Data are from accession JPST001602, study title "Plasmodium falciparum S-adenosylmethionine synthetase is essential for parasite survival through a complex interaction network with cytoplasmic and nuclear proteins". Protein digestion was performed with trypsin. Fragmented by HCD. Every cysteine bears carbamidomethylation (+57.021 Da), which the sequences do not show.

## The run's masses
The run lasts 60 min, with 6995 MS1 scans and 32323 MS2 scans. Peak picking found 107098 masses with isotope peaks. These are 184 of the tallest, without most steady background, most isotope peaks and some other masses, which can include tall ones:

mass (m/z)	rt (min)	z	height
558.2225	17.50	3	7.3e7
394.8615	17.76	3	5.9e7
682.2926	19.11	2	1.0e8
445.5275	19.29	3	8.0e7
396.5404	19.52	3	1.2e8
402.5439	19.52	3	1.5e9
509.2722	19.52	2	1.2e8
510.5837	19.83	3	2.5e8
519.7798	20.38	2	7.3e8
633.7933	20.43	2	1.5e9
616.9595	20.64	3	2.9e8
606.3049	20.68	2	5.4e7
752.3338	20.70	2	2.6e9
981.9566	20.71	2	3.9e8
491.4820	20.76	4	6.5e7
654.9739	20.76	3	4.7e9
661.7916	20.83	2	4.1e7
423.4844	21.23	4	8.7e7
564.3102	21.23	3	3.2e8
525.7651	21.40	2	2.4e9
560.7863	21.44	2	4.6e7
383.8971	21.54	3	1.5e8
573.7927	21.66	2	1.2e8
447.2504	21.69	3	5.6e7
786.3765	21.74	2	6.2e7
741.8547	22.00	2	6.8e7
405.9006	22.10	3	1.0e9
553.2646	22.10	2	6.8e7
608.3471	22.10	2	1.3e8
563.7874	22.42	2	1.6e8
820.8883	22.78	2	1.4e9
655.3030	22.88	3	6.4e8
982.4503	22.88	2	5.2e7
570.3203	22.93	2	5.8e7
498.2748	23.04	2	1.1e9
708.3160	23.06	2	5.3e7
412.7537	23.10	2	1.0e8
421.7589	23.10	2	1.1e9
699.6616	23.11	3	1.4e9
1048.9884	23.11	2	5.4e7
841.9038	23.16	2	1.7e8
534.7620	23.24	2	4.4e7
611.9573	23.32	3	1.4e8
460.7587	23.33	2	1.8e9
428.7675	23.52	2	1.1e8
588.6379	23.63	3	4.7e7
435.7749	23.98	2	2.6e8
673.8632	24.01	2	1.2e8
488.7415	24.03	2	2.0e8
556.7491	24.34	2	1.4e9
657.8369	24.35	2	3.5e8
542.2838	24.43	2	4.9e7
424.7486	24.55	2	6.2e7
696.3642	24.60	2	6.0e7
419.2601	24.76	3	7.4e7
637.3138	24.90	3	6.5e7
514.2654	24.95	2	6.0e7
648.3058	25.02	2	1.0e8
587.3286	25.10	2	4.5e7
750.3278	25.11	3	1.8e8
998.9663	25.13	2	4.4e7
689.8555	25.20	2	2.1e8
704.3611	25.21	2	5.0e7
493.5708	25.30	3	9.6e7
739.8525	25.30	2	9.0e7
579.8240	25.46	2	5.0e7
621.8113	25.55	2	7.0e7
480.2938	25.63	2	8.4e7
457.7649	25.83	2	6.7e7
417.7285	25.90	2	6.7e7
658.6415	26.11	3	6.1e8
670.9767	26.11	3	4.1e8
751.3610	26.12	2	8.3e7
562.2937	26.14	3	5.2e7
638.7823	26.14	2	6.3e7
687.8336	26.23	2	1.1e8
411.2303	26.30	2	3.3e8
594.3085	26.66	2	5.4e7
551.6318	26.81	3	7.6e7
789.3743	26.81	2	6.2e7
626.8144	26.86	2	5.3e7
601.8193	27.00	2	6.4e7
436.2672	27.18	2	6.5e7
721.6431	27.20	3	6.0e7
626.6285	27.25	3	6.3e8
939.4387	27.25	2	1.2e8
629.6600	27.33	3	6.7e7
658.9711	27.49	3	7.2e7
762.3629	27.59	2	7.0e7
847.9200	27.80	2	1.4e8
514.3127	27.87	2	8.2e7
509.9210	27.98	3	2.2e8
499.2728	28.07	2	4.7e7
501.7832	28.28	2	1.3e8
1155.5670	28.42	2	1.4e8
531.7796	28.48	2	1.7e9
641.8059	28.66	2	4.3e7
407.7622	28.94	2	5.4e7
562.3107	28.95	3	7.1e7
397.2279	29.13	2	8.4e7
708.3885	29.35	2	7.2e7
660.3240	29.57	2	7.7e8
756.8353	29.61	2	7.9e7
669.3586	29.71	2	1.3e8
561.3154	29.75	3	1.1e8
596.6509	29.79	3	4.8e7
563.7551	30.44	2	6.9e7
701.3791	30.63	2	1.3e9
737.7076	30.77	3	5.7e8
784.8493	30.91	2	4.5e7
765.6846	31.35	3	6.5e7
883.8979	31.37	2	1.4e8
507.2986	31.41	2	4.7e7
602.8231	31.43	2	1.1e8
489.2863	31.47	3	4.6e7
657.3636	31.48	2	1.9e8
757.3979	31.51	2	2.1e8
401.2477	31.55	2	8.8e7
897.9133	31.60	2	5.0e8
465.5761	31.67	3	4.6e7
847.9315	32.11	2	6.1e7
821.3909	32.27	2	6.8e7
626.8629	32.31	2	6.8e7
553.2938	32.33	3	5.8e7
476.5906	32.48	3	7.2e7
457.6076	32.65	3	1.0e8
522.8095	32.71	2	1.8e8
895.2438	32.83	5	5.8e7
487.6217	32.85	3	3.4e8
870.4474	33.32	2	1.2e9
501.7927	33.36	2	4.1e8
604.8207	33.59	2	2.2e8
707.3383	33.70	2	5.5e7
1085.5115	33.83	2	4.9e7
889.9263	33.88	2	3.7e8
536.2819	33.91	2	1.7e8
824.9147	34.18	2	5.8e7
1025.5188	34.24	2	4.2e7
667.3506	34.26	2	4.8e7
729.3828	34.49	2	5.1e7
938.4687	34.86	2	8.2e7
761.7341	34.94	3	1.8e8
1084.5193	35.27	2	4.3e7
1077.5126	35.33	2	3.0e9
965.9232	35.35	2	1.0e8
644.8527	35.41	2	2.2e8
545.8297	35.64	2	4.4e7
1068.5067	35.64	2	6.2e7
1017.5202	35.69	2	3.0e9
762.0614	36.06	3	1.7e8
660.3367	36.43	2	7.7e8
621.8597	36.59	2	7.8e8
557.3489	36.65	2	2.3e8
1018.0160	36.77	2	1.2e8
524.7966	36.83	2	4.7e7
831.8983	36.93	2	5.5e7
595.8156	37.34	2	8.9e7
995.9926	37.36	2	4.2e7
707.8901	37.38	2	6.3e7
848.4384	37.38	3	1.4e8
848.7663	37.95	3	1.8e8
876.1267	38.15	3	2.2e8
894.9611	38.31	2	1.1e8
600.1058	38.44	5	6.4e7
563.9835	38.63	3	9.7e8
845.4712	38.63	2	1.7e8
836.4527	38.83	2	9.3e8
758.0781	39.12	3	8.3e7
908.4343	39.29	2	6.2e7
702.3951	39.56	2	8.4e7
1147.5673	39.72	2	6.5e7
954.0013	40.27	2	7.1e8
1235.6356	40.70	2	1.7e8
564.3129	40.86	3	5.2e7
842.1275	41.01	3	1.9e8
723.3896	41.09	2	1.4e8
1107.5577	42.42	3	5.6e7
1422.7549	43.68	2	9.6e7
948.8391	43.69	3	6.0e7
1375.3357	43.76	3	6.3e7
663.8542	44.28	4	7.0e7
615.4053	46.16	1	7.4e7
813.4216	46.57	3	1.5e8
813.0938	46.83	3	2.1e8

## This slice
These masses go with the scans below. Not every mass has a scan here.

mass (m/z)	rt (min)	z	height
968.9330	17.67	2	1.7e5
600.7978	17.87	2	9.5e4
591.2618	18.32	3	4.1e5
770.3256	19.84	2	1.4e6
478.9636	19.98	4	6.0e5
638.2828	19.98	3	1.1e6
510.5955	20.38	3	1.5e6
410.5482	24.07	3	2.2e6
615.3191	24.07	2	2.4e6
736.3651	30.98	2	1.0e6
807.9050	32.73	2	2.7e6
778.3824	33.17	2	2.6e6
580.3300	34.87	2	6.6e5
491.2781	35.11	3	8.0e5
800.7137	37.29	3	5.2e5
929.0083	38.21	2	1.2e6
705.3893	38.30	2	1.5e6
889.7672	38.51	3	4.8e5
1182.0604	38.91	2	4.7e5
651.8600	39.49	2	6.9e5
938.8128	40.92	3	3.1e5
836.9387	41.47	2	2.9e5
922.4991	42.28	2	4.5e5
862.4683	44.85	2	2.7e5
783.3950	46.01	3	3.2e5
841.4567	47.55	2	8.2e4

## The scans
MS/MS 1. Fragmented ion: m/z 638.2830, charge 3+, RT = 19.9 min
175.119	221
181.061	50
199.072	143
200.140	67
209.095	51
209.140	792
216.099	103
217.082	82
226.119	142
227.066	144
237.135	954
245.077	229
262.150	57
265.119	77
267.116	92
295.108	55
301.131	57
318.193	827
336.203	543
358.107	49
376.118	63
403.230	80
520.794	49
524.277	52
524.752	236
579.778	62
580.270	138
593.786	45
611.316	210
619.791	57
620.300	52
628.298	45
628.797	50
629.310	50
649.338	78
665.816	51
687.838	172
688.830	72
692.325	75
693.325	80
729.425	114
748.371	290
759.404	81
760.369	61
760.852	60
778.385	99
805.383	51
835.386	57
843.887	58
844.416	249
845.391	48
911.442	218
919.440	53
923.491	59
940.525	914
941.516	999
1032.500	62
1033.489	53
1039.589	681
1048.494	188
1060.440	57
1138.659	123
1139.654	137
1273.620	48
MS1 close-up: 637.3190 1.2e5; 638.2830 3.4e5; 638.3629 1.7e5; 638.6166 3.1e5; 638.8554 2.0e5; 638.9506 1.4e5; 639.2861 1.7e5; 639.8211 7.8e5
Match: EDMYTPQHYHSYVSR (0.99)
Peaks accounted for:
  175.119 y1
  217.082 a2
  227.066 b2-18
  245.077 b2
  262.150 y2
  358.107 b3-18
  376.118 b3
  524.277 y4
  524.752 y8^2+
  579.778 y9-18^2+
  580.270 y9-17^2+
  611.316 y5
  628.298 y10-18^2+
  628.797 y10-17^2+
  687.838 y11^2+
  748.371 y6
  760.369 y12-18^2+
  760.852 y12-17^2+
  911.442 y7
  1048.494 y8
  1273.620 y10
Likely interfering peptide: HVVPNEVVVQR, 2+, precursor 638.36. Ions: b2 237.135, b3 336.203, y6 729.425, y8 940.525, y9 1039.589, y10 1138.659

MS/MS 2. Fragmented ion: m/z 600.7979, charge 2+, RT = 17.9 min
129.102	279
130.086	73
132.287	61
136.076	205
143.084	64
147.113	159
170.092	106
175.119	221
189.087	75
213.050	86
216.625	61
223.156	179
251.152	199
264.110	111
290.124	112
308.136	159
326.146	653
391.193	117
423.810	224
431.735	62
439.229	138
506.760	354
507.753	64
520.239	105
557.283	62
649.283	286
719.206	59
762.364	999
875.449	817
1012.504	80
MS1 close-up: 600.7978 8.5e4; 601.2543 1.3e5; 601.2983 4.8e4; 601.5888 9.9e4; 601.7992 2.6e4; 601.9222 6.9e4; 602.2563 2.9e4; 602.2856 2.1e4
Match: STHILEESER (0.99)
Peaks accounted for:
  175.119 y1
  189.087 b2
  223.156 int(HI-28)
  251.152 int(HI)
  308.136 b3-18
  326.146 b3
  391.193 y3
  439.229 b4
  506.760 y8^2+
  520.239 y4
  557.283 y9^2+
  649.283 y5
  762.364 y6
  875.449 y7
  1012.504 y8

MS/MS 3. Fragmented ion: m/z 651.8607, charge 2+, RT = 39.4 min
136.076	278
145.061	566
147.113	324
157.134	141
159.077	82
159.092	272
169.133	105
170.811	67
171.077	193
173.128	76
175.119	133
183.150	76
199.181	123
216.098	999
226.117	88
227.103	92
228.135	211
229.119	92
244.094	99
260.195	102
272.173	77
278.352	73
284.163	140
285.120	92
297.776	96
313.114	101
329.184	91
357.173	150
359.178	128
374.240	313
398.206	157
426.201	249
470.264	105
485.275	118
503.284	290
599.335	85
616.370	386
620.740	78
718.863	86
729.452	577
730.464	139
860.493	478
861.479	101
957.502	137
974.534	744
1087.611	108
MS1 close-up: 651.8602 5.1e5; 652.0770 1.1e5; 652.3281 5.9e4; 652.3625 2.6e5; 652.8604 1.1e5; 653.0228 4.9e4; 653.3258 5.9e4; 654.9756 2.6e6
Match: SGALNMLLENLK (0.99)
Peaks accounted for:
  145.061 b2
  147.113 y1
  216.098 b3
  228.135 int(LN)
  244.094 int(EN)
  260.195 y2
  329.184 b4
  359.178 int(LNM)
  374.240 y3
  426.201 b5-17
  470.264 int(LLEN)
  485.275 y4-18
  503.284 y4
  599.335 y5-17
  616.370 y5
  729.452 y6
  860.493 y7
  957.502 y8-17
  974.534 y8
  1087.611 y9

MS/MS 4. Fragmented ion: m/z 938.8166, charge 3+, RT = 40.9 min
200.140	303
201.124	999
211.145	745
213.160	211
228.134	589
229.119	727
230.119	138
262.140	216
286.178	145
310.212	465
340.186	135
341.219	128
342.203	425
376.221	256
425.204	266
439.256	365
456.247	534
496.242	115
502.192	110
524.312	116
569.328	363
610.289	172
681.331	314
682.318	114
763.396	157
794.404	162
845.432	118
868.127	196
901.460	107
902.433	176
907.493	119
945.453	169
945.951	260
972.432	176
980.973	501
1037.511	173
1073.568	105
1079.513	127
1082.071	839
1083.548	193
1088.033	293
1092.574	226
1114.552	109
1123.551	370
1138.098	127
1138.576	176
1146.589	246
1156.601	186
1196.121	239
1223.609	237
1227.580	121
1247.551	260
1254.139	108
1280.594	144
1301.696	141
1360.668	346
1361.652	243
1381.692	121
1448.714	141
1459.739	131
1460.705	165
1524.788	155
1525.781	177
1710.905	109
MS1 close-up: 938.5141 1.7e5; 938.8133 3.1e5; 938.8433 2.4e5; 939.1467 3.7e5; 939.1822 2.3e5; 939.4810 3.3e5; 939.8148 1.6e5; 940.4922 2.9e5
Match: DILNIATIASNNDVHMGQIIANAYDK (0.90)
Peaks accounted for:
  200.140 int(LN-28)
  201.124 a2
  228.134 int(LN)
  229.119 b2
  262.140 y2
  286.178 int(IAT)
  341.219 int(ILN)
  342.203 b3
  425.204 y3
  456.247 b4
  496.242 y4
  569.328 b5
  610.289 y5
  681.331 y6
  794.404 y7
  907.493 y8
  945.453 y17^2+
  945.951 b18-17^2+
  980.973 y18^2+
  1037.511 y19^2+
  1079.513 y20-17^2+
  1088.033 y20^2+
  1092.574 y10
  1114.552 y21-18^2+
  1123.551 y21^2+
  1223.609 y11
  1360.668 y12
  1459.739 y13

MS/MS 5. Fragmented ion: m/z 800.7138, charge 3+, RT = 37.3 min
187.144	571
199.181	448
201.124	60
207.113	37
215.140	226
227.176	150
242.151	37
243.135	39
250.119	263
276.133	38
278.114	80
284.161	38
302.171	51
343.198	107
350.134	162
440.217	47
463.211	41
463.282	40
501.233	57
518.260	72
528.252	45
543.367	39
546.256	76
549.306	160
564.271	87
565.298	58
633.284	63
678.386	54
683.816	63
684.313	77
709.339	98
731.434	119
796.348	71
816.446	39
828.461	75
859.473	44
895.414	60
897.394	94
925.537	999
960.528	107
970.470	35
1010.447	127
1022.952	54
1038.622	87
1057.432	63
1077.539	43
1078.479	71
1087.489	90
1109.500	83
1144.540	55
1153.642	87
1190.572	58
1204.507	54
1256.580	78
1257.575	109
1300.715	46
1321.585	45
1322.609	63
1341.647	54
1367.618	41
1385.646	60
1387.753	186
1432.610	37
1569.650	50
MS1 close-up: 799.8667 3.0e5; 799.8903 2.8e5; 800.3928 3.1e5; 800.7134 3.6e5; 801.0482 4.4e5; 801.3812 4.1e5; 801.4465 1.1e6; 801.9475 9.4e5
Match: LLESLQFHDLFCTYDQNEK (0.99)
Peaks accounted for:
  199.181 a2
  227.176 b2
  501.233 y4-17
  518.260 y4
  633.284 y5
  796.348 y6
  897.394 y7
  1022.952 y16^2+
  1057.432 y8
  1078.479 y17-18^2+
  1087.489 y17^2+
  1204.507 y9
  1432.610 y11
  1569.650 y12
Likely interfering peptide: TISFDIPPQEILTK, 2+, precursor 801.45. Ions: b2 215.140, b3 302.171, b5 564.271, y6 731.434, y8 925.537, y9 1038.622, y11 1300.715, y12 1387.753

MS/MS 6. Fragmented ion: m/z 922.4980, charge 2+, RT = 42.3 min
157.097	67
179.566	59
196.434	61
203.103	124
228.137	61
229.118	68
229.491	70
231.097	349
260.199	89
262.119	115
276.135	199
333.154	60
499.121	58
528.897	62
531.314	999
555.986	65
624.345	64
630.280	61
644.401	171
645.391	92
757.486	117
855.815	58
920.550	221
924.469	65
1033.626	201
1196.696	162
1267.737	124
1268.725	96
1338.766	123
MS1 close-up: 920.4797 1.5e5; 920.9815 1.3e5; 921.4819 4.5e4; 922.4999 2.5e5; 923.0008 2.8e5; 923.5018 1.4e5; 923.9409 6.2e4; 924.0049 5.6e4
Match: no peptide assigned

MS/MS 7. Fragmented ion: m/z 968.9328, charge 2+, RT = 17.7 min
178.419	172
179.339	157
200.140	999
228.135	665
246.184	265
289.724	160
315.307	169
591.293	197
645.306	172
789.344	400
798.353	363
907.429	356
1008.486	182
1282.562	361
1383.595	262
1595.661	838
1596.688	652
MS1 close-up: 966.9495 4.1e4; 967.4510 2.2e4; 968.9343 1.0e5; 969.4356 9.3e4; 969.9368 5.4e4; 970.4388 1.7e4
Match: NINPDTCNTSTQTDEVK (0.99)
Peaks accounted for:
  200.140 a2
  228.135 b2
  246.184 y2
  591.293 y5
  789.344 y14-18^2+
  798.353 y14^2+
  907.429 y8
  1008.486 y9
  1282.562 y11
  1383.595 y12
  1595.661 y14

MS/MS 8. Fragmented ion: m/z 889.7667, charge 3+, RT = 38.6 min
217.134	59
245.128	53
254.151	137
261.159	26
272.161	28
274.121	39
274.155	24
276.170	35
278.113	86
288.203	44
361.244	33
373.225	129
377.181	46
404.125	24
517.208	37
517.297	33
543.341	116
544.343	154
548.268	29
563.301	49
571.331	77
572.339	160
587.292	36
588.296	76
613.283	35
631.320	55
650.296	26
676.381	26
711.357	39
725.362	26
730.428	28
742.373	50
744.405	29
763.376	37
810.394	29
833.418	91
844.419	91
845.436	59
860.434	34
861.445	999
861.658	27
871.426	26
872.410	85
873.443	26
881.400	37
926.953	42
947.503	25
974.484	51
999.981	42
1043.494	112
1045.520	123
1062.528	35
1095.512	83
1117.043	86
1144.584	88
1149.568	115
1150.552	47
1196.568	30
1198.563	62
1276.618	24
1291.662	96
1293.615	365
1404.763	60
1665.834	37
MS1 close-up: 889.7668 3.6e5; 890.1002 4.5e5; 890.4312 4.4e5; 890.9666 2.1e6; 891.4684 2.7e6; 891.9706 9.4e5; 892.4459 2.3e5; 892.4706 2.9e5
Match: GTIYFSFGEPFKPTPGMTYEELR (0.99)
Peaks accounted for:
  254.151 b3-18
  272.161 b3
  288.203 y2
  373.225 int(PFK)
  548.268 y9^2+
  711.357 y12^2+
  810.394 y6
  833.418 y14^2+
  999.981 y17^2+
  1043.494 y18^2+
  1095.512 y9
  1117.043 y19^2+
  1196.568 y10
  1198.563 y20^2+
  1293.615 y11
  1665.834 y14

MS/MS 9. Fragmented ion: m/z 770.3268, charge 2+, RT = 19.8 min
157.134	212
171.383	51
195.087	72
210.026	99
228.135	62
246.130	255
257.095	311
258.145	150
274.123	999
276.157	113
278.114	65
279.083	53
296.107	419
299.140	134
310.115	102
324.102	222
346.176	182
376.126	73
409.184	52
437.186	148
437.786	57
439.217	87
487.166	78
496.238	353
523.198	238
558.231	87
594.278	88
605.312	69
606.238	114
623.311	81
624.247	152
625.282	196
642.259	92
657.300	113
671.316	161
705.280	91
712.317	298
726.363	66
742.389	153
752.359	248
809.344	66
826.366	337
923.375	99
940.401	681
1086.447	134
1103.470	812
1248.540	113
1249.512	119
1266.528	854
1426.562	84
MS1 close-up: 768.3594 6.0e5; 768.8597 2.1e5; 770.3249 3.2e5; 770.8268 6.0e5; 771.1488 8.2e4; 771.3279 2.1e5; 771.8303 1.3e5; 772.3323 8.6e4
Match: LCYYNNSEGYEK (0.99)
Peaks accounted for:
  246.130 a2
  258.145 y2-18
  274.123 b2
  276.157 y2
  278.114 int(YN)
  296.107 int(CY-28)
  324.102 int(CY)
  409.184 a3
  437.186 b3
  439.217 y3
  487.166 int(CYY)
  496.238 y4
  625.282 y5
  705.280 y11-17^2+
  712.317 y6
  809.344 y7-17
  826.366 y7
  923.375 y8-17
  940.401 y8
  1086.447 y9-17
  1103.470 y9
  1248.540 y10-18
  1249.512 y10-17
  1266.528 y10
  1426.562 y11

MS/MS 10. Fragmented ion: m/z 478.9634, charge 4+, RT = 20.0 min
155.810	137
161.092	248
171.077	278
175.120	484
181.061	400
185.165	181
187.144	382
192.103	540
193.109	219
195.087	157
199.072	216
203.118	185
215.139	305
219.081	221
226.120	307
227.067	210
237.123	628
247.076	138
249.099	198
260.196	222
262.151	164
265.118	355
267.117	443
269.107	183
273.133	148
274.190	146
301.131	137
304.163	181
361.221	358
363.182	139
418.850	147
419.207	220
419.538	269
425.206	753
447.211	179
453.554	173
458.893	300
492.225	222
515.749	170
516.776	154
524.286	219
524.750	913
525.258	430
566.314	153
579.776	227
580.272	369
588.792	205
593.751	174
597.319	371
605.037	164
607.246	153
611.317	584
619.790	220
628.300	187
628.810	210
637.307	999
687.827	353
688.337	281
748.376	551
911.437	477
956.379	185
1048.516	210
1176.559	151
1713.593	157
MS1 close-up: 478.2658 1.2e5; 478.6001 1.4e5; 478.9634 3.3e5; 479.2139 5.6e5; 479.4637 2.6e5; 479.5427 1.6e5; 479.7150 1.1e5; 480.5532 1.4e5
The same neutral mass as scan 1, in a different charge state and at about the same time. Shared peaks include that scan's y2, y4, y5, y6, y7, y8, y8^2+ and y11^2+.
Match: EDMYTPQHYHSYVSR (0.99)
Peaks accounted for:
  175.120 y1
  219.081 int(DM-28)
  226.120 int(PQ)
  227.067 b2-18
  237.123 int(YT-28)
  247.076 int(DM)
  262.151 y2
  265.118 int(YT)
  273.133 int(HY-28)
  301.131 int(HY)
  361.221 y3
  363.182 int(PQH)
  425.206 y10^3+
  447.211 y7-18^2+
  458.893 y11^3+
  515.749 y8-18^2+
  524.286 y4
  524.750 y8^2+
  579.776 y9-18^2+
  580.272 y9-17^2+
  588.792 y9^2+
  611.317 y5
  628.300 y10-18^2+
  637.307 y10^2+
  687.827 y11^2+
  748.376 y6
  911.437 y7
  1048.516 y8
  1176.559 y9

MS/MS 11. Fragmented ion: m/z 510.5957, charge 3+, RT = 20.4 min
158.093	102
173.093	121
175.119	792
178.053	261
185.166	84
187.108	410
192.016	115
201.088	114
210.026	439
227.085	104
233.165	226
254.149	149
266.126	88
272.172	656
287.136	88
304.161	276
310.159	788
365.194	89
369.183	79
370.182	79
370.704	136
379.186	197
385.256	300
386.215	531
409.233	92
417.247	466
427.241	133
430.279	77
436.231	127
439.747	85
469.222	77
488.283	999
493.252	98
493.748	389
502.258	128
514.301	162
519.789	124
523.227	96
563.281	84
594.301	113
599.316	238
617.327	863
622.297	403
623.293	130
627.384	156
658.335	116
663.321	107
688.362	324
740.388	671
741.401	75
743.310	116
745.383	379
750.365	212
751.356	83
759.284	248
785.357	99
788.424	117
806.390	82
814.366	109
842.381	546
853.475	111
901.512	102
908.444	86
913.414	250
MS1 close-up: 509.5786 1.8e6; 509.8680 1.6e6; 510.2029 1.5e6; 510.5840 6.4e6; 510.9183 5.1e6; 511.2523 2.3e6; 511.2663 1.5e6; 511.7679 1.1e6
Match: DVNYHIDKDGVVR (0.90)
Peaks accounted for:
  158.093 y1-17
  175.119 y1
  187.108 a2
  430.279 y4
  519.789 y9^2+
  658.335 y11^2+
  788.424 y7
  901.512 y8

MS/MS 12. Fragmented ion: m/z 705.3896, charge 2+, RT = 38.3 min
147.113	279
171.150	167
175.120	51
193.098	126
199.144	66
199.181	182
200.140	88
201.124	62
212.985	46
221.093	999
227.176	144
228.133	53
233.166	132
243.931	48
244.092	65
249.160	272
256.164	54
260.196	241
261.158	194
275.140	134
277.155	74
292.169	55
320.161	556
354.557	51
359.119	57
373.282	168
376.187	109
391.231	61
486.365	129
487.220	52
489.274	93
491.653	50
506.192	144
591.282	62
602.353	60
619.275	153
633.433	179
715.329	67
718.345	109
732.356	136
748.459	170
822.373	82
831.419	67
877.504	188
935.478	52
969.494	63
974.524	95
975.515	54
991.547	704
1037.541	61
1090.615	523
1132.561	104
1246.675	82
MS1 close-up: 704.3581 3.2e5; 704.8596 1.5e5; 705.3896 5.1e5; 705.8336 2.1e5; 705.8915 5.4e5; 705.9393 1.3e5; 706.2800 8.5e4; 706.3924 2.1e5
Match: YGVVNEDFLLLK (0.99)
Peaks accounted for:
  147.113 y1
  171.150 int(VV-28)
  193.098 a2
  199.144 int(VV)
  199.181 int(LL-28)
  221.093 b2
  227.176 int(LL)
  233.166 int(FL-28)
  244.092 int(NE)
  256.164 int(GVV)
  260.196 y2
  261.158 int(FL)
  292.169 a3
  320.161 b3
  359.119 int(NED)
  373.282 y3
  376.187 int(DFL)
  486.365 y4
  489.274 int(DFLL)
  506.192 int(NEDF)
  633.433 y5
  748.459 y6
  877.504 y7
  974.524 y8-17
  991.547 y8
  1090.615 y9
  1132.561 b10-18

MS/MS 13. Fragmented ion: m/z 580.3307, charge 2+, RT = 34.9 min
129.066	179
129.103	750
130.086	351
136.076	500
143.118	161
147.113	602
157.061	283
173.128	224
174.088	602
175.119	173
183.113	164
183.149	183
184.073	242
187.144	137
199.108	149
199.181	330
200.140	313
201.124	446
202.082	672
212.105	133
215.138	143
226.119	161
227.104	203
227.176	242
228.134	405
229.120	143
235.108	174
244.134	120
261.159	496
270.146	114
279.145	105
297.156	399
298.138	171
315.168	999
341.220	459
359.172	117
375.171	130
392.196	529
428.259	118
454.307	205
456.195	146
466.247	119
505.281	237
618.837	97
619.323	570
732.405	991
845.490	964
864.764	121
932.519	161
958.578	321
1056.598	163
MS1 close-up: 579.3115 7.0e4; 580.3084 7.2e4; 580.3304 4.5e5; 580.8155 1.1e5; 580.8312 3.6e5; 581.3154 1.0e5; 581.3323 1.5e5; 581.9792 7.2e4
Match: NSLLLNIMNK (0.99)
Peaks accounted for:
  129.103 y1-18
  130.086 y1-17
  147.113 y1
  173.128 int(SL-28)
  174.088 a2
  183.113 int(SL-18)
  184.073 b2-18
  199.181 int(LL-28)
  200.140 int(LN-28)
  201.124 int(SL)
  202.082 b2
  227.176 int(LL)
  228.134 int(LN)
  261.159 y2
  297.156 b3-18
  298.138 b3-17
  315.168 b3
  341.220 int(LLN)
  375.171 y3-17
  392.196 y3
  505.281 y4
  619.323 y5
  732.405 y6
  845.490 y7
  958.578 y8

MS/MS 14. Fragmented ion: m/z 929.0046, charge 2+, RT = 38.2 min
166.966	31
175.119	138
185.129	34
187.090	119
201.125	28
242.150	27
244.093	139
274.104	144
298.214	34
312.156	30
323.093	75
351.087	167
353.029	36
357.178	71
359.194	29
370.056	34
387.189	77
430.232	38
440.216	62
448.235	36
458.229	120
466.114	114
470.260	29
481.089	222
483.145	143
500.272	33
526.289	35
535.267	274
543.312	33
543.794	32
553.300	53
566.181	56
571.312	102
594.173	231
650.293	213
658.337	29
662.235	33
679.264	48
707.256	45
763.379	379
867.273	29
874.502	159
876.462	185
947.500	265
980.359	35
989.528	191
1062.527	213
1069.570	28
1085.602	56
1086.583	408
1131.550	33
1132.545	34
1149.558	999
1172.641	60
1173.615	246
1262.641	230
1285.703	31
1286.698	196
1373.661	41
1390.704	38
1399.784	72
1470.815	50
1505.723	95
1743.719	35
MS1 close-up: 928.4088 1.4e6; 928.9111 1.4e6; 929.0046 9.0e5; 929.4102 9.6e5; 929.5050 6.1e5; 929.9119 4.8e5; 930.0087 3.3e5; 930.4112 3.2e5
Match: TGDIALLSPN(+0.98)GSLTIIDR (0.98)
Peaks accounted for:
  175.119 y1
  274.104 b3
  298.214 int(IAL)
  357.178 int(GDIA)
  359.194 a4
  387.189 b4
  430.232 a5
  440.216 b5-18
  458.229 b5
  543.312 a6
  543.794 y10^2+
  553.300 b6-18
  571.312 b6
  874.502 y8
  989.528 y9
  1086.583 y10
  1173.615 y11
  1286.698 y12
  1399.784 y13
  1470.815 y14

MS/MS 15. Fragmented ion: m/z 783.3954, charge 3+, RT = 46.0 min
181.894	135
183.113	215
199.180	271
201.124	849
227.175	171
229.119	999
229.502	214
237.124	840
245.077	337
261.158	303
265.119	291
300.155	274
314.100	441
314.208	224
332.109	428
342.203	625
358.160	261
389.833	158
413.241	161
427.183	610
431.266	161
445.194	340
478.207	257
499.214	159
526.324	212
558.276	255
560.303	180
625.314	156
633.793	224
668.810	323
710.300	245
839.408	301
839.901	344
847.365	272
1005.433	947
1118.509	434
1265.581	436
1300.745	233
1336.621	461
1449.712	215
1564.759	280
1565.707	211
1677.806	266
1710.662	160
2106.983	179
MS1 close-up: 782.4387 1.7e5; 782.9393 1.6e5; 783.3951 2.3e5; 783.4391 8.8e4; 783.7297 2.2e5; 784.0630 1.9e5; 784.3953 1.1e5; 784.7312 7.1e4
Match: IDESLIIDIAFLGTHTMGCNK (0.99)
Peaks accounted for:
  199.180 int(LI-28)
  201.124 a2
  227.175 int(LI)
  229.119 b2
  245.077 int(DE)
  261.158 y2
  300.155 int(DIA)
  314.100 int(DES-18)
  314.208 int(SLI)
  332.109 int(DES)
  342.203 int(IID)
  358.160 b3
  413.241 int(IDIA)
  427.183 b4-18
  445.194 b4
  478.207 y4
  558.276 b5
  668.810 y12^2+
  710.300 y6
  839.408 y15^2+
  847.365 y7
  1005.433 y9
  1118.509 y10
  1265.581 y11
  1336.621 y12
  1449.712 y13
  1677.806 y15

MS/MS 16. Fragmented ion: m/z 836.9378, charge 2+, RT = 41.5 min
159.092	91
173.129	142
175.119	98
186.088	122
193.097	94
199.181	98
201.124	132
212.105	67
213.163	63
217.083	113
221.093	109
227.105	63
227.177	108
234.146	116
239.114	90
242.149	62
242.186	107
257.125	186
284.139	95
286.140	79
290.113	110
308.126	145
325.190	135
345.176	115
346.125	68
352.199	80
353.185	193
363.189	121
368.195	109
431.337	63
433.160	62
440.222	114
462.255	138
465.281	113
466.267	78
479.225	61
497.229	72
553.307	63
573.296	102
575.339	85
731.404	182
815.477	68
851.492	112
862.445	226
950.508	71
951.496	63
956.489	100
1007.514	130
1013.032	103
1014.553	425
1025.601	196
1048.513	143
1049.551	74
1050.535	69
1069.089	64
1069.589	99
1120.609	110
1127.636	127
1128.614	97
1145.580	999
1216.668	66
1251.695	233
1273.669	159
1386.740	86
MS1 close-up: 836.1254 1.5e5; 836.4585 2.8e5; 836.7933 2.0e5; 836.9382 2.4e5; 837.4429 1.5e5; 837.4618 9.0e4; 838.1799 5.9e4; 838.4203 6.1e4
Match: LSTDEIYYLLVESK (0.99)
Peaks accounted for:
  173.129 a2
  201.124 b2
  234.146 y2
  345.176 y3-18
  363.189 y3
  462.255 y4
  575.339 y5
  851.492 y7
  1014.553 y8
  1127.636 y9

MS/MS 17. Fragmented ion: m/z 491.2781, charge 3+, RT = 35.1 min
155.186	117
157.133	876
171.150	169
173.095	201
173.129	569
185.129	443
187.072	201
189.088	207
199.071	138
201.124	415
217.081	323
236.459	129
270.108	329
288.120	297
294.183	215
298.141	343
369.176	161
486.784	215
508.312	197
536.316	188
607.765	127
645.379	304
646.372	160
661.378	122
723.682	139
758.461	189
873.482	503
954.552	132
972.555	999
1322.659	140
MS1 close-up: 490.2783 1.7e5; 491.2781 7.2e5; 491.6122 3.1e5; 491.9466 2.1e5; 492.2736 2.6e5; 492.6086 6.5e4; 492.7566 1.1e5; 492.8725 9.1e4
Match: IADTVVDLHTIFK (0.99)
Peaks accounted for:
  157.133 a2
  173.129 int(TV-28)
  185.129 b2
  187.072 int(AD)
  189.088 int(DT-28)
  199.071 int(DT-18)
  201.124 int(TV)
  217.081 int(DT)
  270.108 int(ADT-18)
  288.120 int(ADT)
  294.183 y2
  486.784 y8^2+
  508.312 y4
  536.316 y9^2+
  645.379 y5
  758.461 y6
  873.482 y7
  954.552 y8-18
  972.555 y8

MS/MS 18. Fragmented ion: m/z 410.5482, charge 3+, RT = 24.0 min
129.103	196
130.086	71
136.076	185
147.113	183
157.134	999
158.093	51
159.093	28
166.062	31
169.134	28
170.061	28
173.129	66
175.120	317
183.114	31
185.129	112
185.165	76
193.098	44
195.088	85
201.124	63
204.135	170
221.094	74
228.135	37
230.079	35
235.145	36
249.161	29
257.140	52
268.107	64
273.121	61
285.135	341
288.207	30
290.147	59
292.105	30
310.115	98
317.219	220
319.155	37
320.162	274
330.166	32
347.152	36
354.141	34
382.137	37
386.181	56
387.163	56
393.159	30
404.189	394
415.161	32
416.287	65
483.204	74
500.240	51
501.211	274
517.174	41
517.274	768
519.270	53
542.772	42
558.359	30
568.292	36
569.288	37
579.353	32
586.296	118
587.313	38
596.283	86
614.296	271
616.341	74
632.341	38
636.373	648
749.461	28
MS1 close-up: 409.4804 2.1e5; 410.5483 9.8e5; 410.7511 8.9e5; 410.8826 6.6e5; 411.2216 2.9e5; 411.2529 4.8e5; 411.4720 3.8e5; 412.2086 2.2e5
Match: FHTDIVLNDR (0.99)
Peaks accounted for:
  158.093 y1-17
  175.120 y1
  257.140 a2
  273.121 y2-17
  285.135 b2
  290.147 y2
  330.166 int(TDI)
  354.141 int(HTD)
  386.181 b3
  387.163 y3-17
  404.189 y3
  483.204 b4-18
  501.211 b4
  517.274 y4
  586.296 a5
  596.283 b5-18
  614.296 b5
  616.341 y5
Likely interfering peptide: AIGYVIGK, 2+, precursor 410.75. Ions: y1 147.113, b2 185.129, y2 204.135, y3 317.219, y4 416.287, y5 579.353, y6 636.373, y7 749.461

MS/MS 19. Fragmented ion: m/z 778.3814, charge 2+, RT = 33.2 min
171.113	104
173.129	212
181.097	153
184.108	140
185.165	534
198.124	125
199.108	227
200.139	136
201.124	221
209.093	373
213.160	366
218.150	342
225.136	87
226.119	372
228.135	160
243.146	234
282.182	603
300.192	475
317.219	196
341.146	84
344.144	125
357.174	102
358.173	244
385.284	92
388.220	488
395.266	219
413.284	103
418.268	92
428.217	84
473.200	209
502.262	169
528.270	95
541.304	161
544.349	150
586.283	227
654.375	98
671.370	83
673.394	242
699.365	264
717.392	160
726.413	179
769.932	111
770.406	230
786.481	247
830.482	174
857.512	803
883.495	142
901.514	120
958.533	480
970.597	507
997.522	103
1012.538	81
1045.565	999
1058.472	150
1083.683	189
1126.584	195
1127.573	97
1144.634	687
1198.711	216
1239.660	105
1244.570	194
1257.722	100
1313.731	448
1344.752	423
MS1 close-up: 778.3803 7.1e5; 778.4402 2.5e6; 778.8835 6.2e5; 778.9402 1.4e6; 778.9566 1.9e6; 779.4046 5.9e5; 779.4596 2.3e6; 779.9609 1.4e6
Match: PTISVYEDDLFEK (0.90)
Peaks accounted for:
  171.113 a2
  181.097 b2-18
  199.108 b2
  1058.472 y8
  1244.570 y10
Likely interfering peptide: NKDDLIAIENIVAK, 2+, precursor 778.44. Ions: y2 218.150, b2 243.146, y3 317.219, b3 358.173, b4 473.200, y5 544.349, b5 586.283, b6 699.365, b7 770.406, y8 857.512, y9 970.597, b9 1012.538, y10 1083.683, y11 1198.711, b11 1239.660, y12 1313.731

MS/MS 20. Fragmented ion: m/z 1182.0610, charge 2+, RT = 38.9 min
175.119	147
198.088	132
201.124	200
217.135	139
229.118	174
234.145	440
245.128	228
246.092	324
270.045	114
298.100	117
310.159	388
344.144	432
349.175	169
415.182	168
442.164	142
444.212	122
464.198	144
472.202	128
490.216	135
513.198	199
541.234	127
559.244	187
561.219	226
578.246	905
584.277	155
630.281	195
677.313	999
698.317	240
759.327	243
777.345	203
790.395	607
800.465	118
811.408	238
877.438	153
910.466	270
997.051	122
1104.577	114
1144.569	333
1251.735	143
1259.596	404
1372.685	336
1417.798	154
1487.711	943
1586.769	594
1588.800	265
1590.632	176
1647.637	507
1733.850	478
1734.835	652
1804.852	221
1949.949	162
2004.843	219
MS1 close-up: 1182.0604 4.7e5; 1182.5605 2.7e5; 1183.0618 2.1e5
Match: VEDAGSAFVDLDK(+226.08)IVNDDSK (0.90)
Peaks accounted for:
  201.124 a2
  229.118 b2
  234.145 y2
  344.144 b3
  349.175 y3
  415.182 b4
  444.212 a5
  464.198 y4
  472.202 b5
  541.234 b6-18
  559.244 b6
  561.219 y5-17
  578.246 y5
  630.281 b7
  677.313 y6
  698.317 int(DLDK(+226.08))
  759.327 b8-18
  777.345 b8
  790.395 y7
  1144.569 y8
  1259.596 y9
  1372.685 y10
  1487.711 y11
  1586.769 y12
  1733.850 y13
  1804.852 y14

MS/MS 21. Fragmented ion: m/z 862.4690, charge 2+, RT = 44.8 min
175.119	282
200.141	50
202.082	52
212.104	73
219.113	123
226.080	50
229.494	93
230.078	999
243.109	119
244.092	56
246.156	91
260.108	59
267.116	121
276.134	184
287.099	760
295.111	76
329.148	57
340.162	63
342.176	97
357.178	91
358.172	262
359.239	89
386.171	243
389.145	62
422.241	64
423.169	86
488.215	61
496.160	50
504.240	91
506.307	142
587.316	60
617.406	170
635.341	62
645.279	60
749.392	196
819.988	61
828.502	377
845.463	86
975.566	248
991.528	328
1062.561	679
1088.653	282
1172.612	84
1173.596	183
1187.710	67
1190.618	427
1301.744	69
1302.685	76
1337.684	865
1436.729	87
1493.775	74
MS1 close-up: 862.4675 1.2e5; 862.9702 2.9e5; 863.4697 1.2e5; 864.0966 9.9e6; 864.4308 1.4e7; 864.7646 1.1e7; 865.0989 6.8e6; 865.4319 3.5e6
Match: YMQNVLFPNPLLFK (0.99)
Peaks accounted for:
  267.116 a2
  295.111 b2
  423.169 b3
  617.406 y5
  828.502 y7
  975.566 y8
  1088.653 y9
  1187.710 y10
  1301.744 y11

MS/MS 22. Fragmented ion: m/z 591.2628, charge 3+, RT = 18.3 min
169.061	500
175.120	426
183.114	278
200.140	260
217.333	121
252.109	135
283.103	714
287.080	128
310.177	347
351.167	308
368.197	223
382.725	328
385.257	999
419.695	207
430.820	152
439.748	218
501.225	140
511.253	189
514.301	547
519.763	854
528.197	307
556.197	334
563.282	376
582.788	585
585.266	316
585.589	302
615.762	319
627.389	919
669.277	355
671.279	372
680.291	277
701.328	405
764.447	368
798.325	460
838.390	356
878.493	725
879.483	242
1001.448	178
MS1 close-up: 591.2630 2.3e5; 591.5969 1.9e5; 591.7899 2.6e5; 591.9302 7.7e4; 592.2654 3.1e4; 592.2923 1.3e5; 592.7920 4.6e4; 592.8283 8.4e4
Match: QGNIEDNYHNYNYK (0.90)
Peaks accounted for:
  169.061 b2-17
  283.103 b3-17
  310.177 y2
  351.167 y5^2+
  419.695 y6^2+
  501.225 y7^2+
  585.266 precursor-18^3+
  585.589 precursor-17^3+
  615.762 y9^2+
  671.279 y10-18^2+
  680.291 y10^2+
  701.328 y5
  838.390 y6
  1001.448 y7
Likely interfering peptide: GSCGGHLEPLR, 2+, precursor 591.79. Ions: y1 175.120, y3 385.257, y4 514.301, b6 556.197, b7 669.277, y6 764.447, b8 798.325, y8 878.493

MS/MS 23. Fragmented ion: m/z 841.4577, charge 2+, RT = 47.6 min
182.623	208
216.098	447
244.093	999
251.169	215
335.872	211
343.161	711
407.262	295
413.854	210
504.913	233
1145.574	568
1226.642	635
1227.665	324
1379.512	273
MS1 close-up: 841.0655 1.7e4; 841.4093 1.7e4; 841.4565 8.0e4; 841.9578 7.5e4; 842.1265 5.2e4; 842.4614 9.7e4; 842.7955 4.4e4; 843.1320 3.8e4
Match: NEVISFMLNNIFLK (0.90)
Peaks accounted for:
  216.098 a2
  244.093 b2
  343.161 b3
  407.262 y3
  1226.642 y10

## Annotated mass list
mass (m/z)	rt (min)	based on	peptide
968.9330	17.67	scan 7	NINPDTCNTSTQTDEVK
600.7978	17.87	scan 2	STHILEESER
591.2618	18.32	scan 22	QGNIEDNYHNYNYK
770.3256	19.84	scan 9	LCYYNNSEGYEK
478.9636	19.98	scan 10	EDMYTPQHYHSYVSR
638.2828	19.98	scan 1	EDMYTPQHYHSYVSR
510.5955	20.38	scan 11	DVNYHIDKDGVVR
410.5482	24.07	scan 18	FHTDIVLNDR
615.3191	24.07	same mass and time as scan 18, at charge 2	FHTDIVLNDR
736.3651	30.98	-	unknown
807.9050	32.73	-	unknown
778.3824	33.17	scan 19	PTISVYEDDLFEK
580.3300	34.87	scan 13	NSLLLNIMNK
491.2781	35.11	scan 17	IADTVVDLHTIFK
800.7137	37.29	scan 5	LLESLQFHDLFCTYDQNEK
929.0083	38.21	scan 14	TGDIALLSPN(+0.98)GSLTIIDR
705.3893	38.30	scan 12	YGVVNEDFLLLK
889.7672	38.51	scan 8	GTIYFSFGEPFKPTPGMTYEELR
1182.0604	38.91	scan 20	VEDAGSAFVDLDK(+226.08)IVNDDSK
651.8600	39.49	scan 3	SGALNMLLENLK
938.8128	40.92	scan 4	DILNIATIASNNDVHMGQIIANAYDK
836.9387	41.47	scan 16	LSTDEIYYLLVESK
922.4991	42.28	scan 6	unknown
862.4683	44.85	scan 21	YMQNVLFPNPLLFK
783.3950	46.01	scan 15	IDESLIIDIAFLGTHTMGCNK
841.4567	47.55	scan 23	NEVISFMLNNIFLK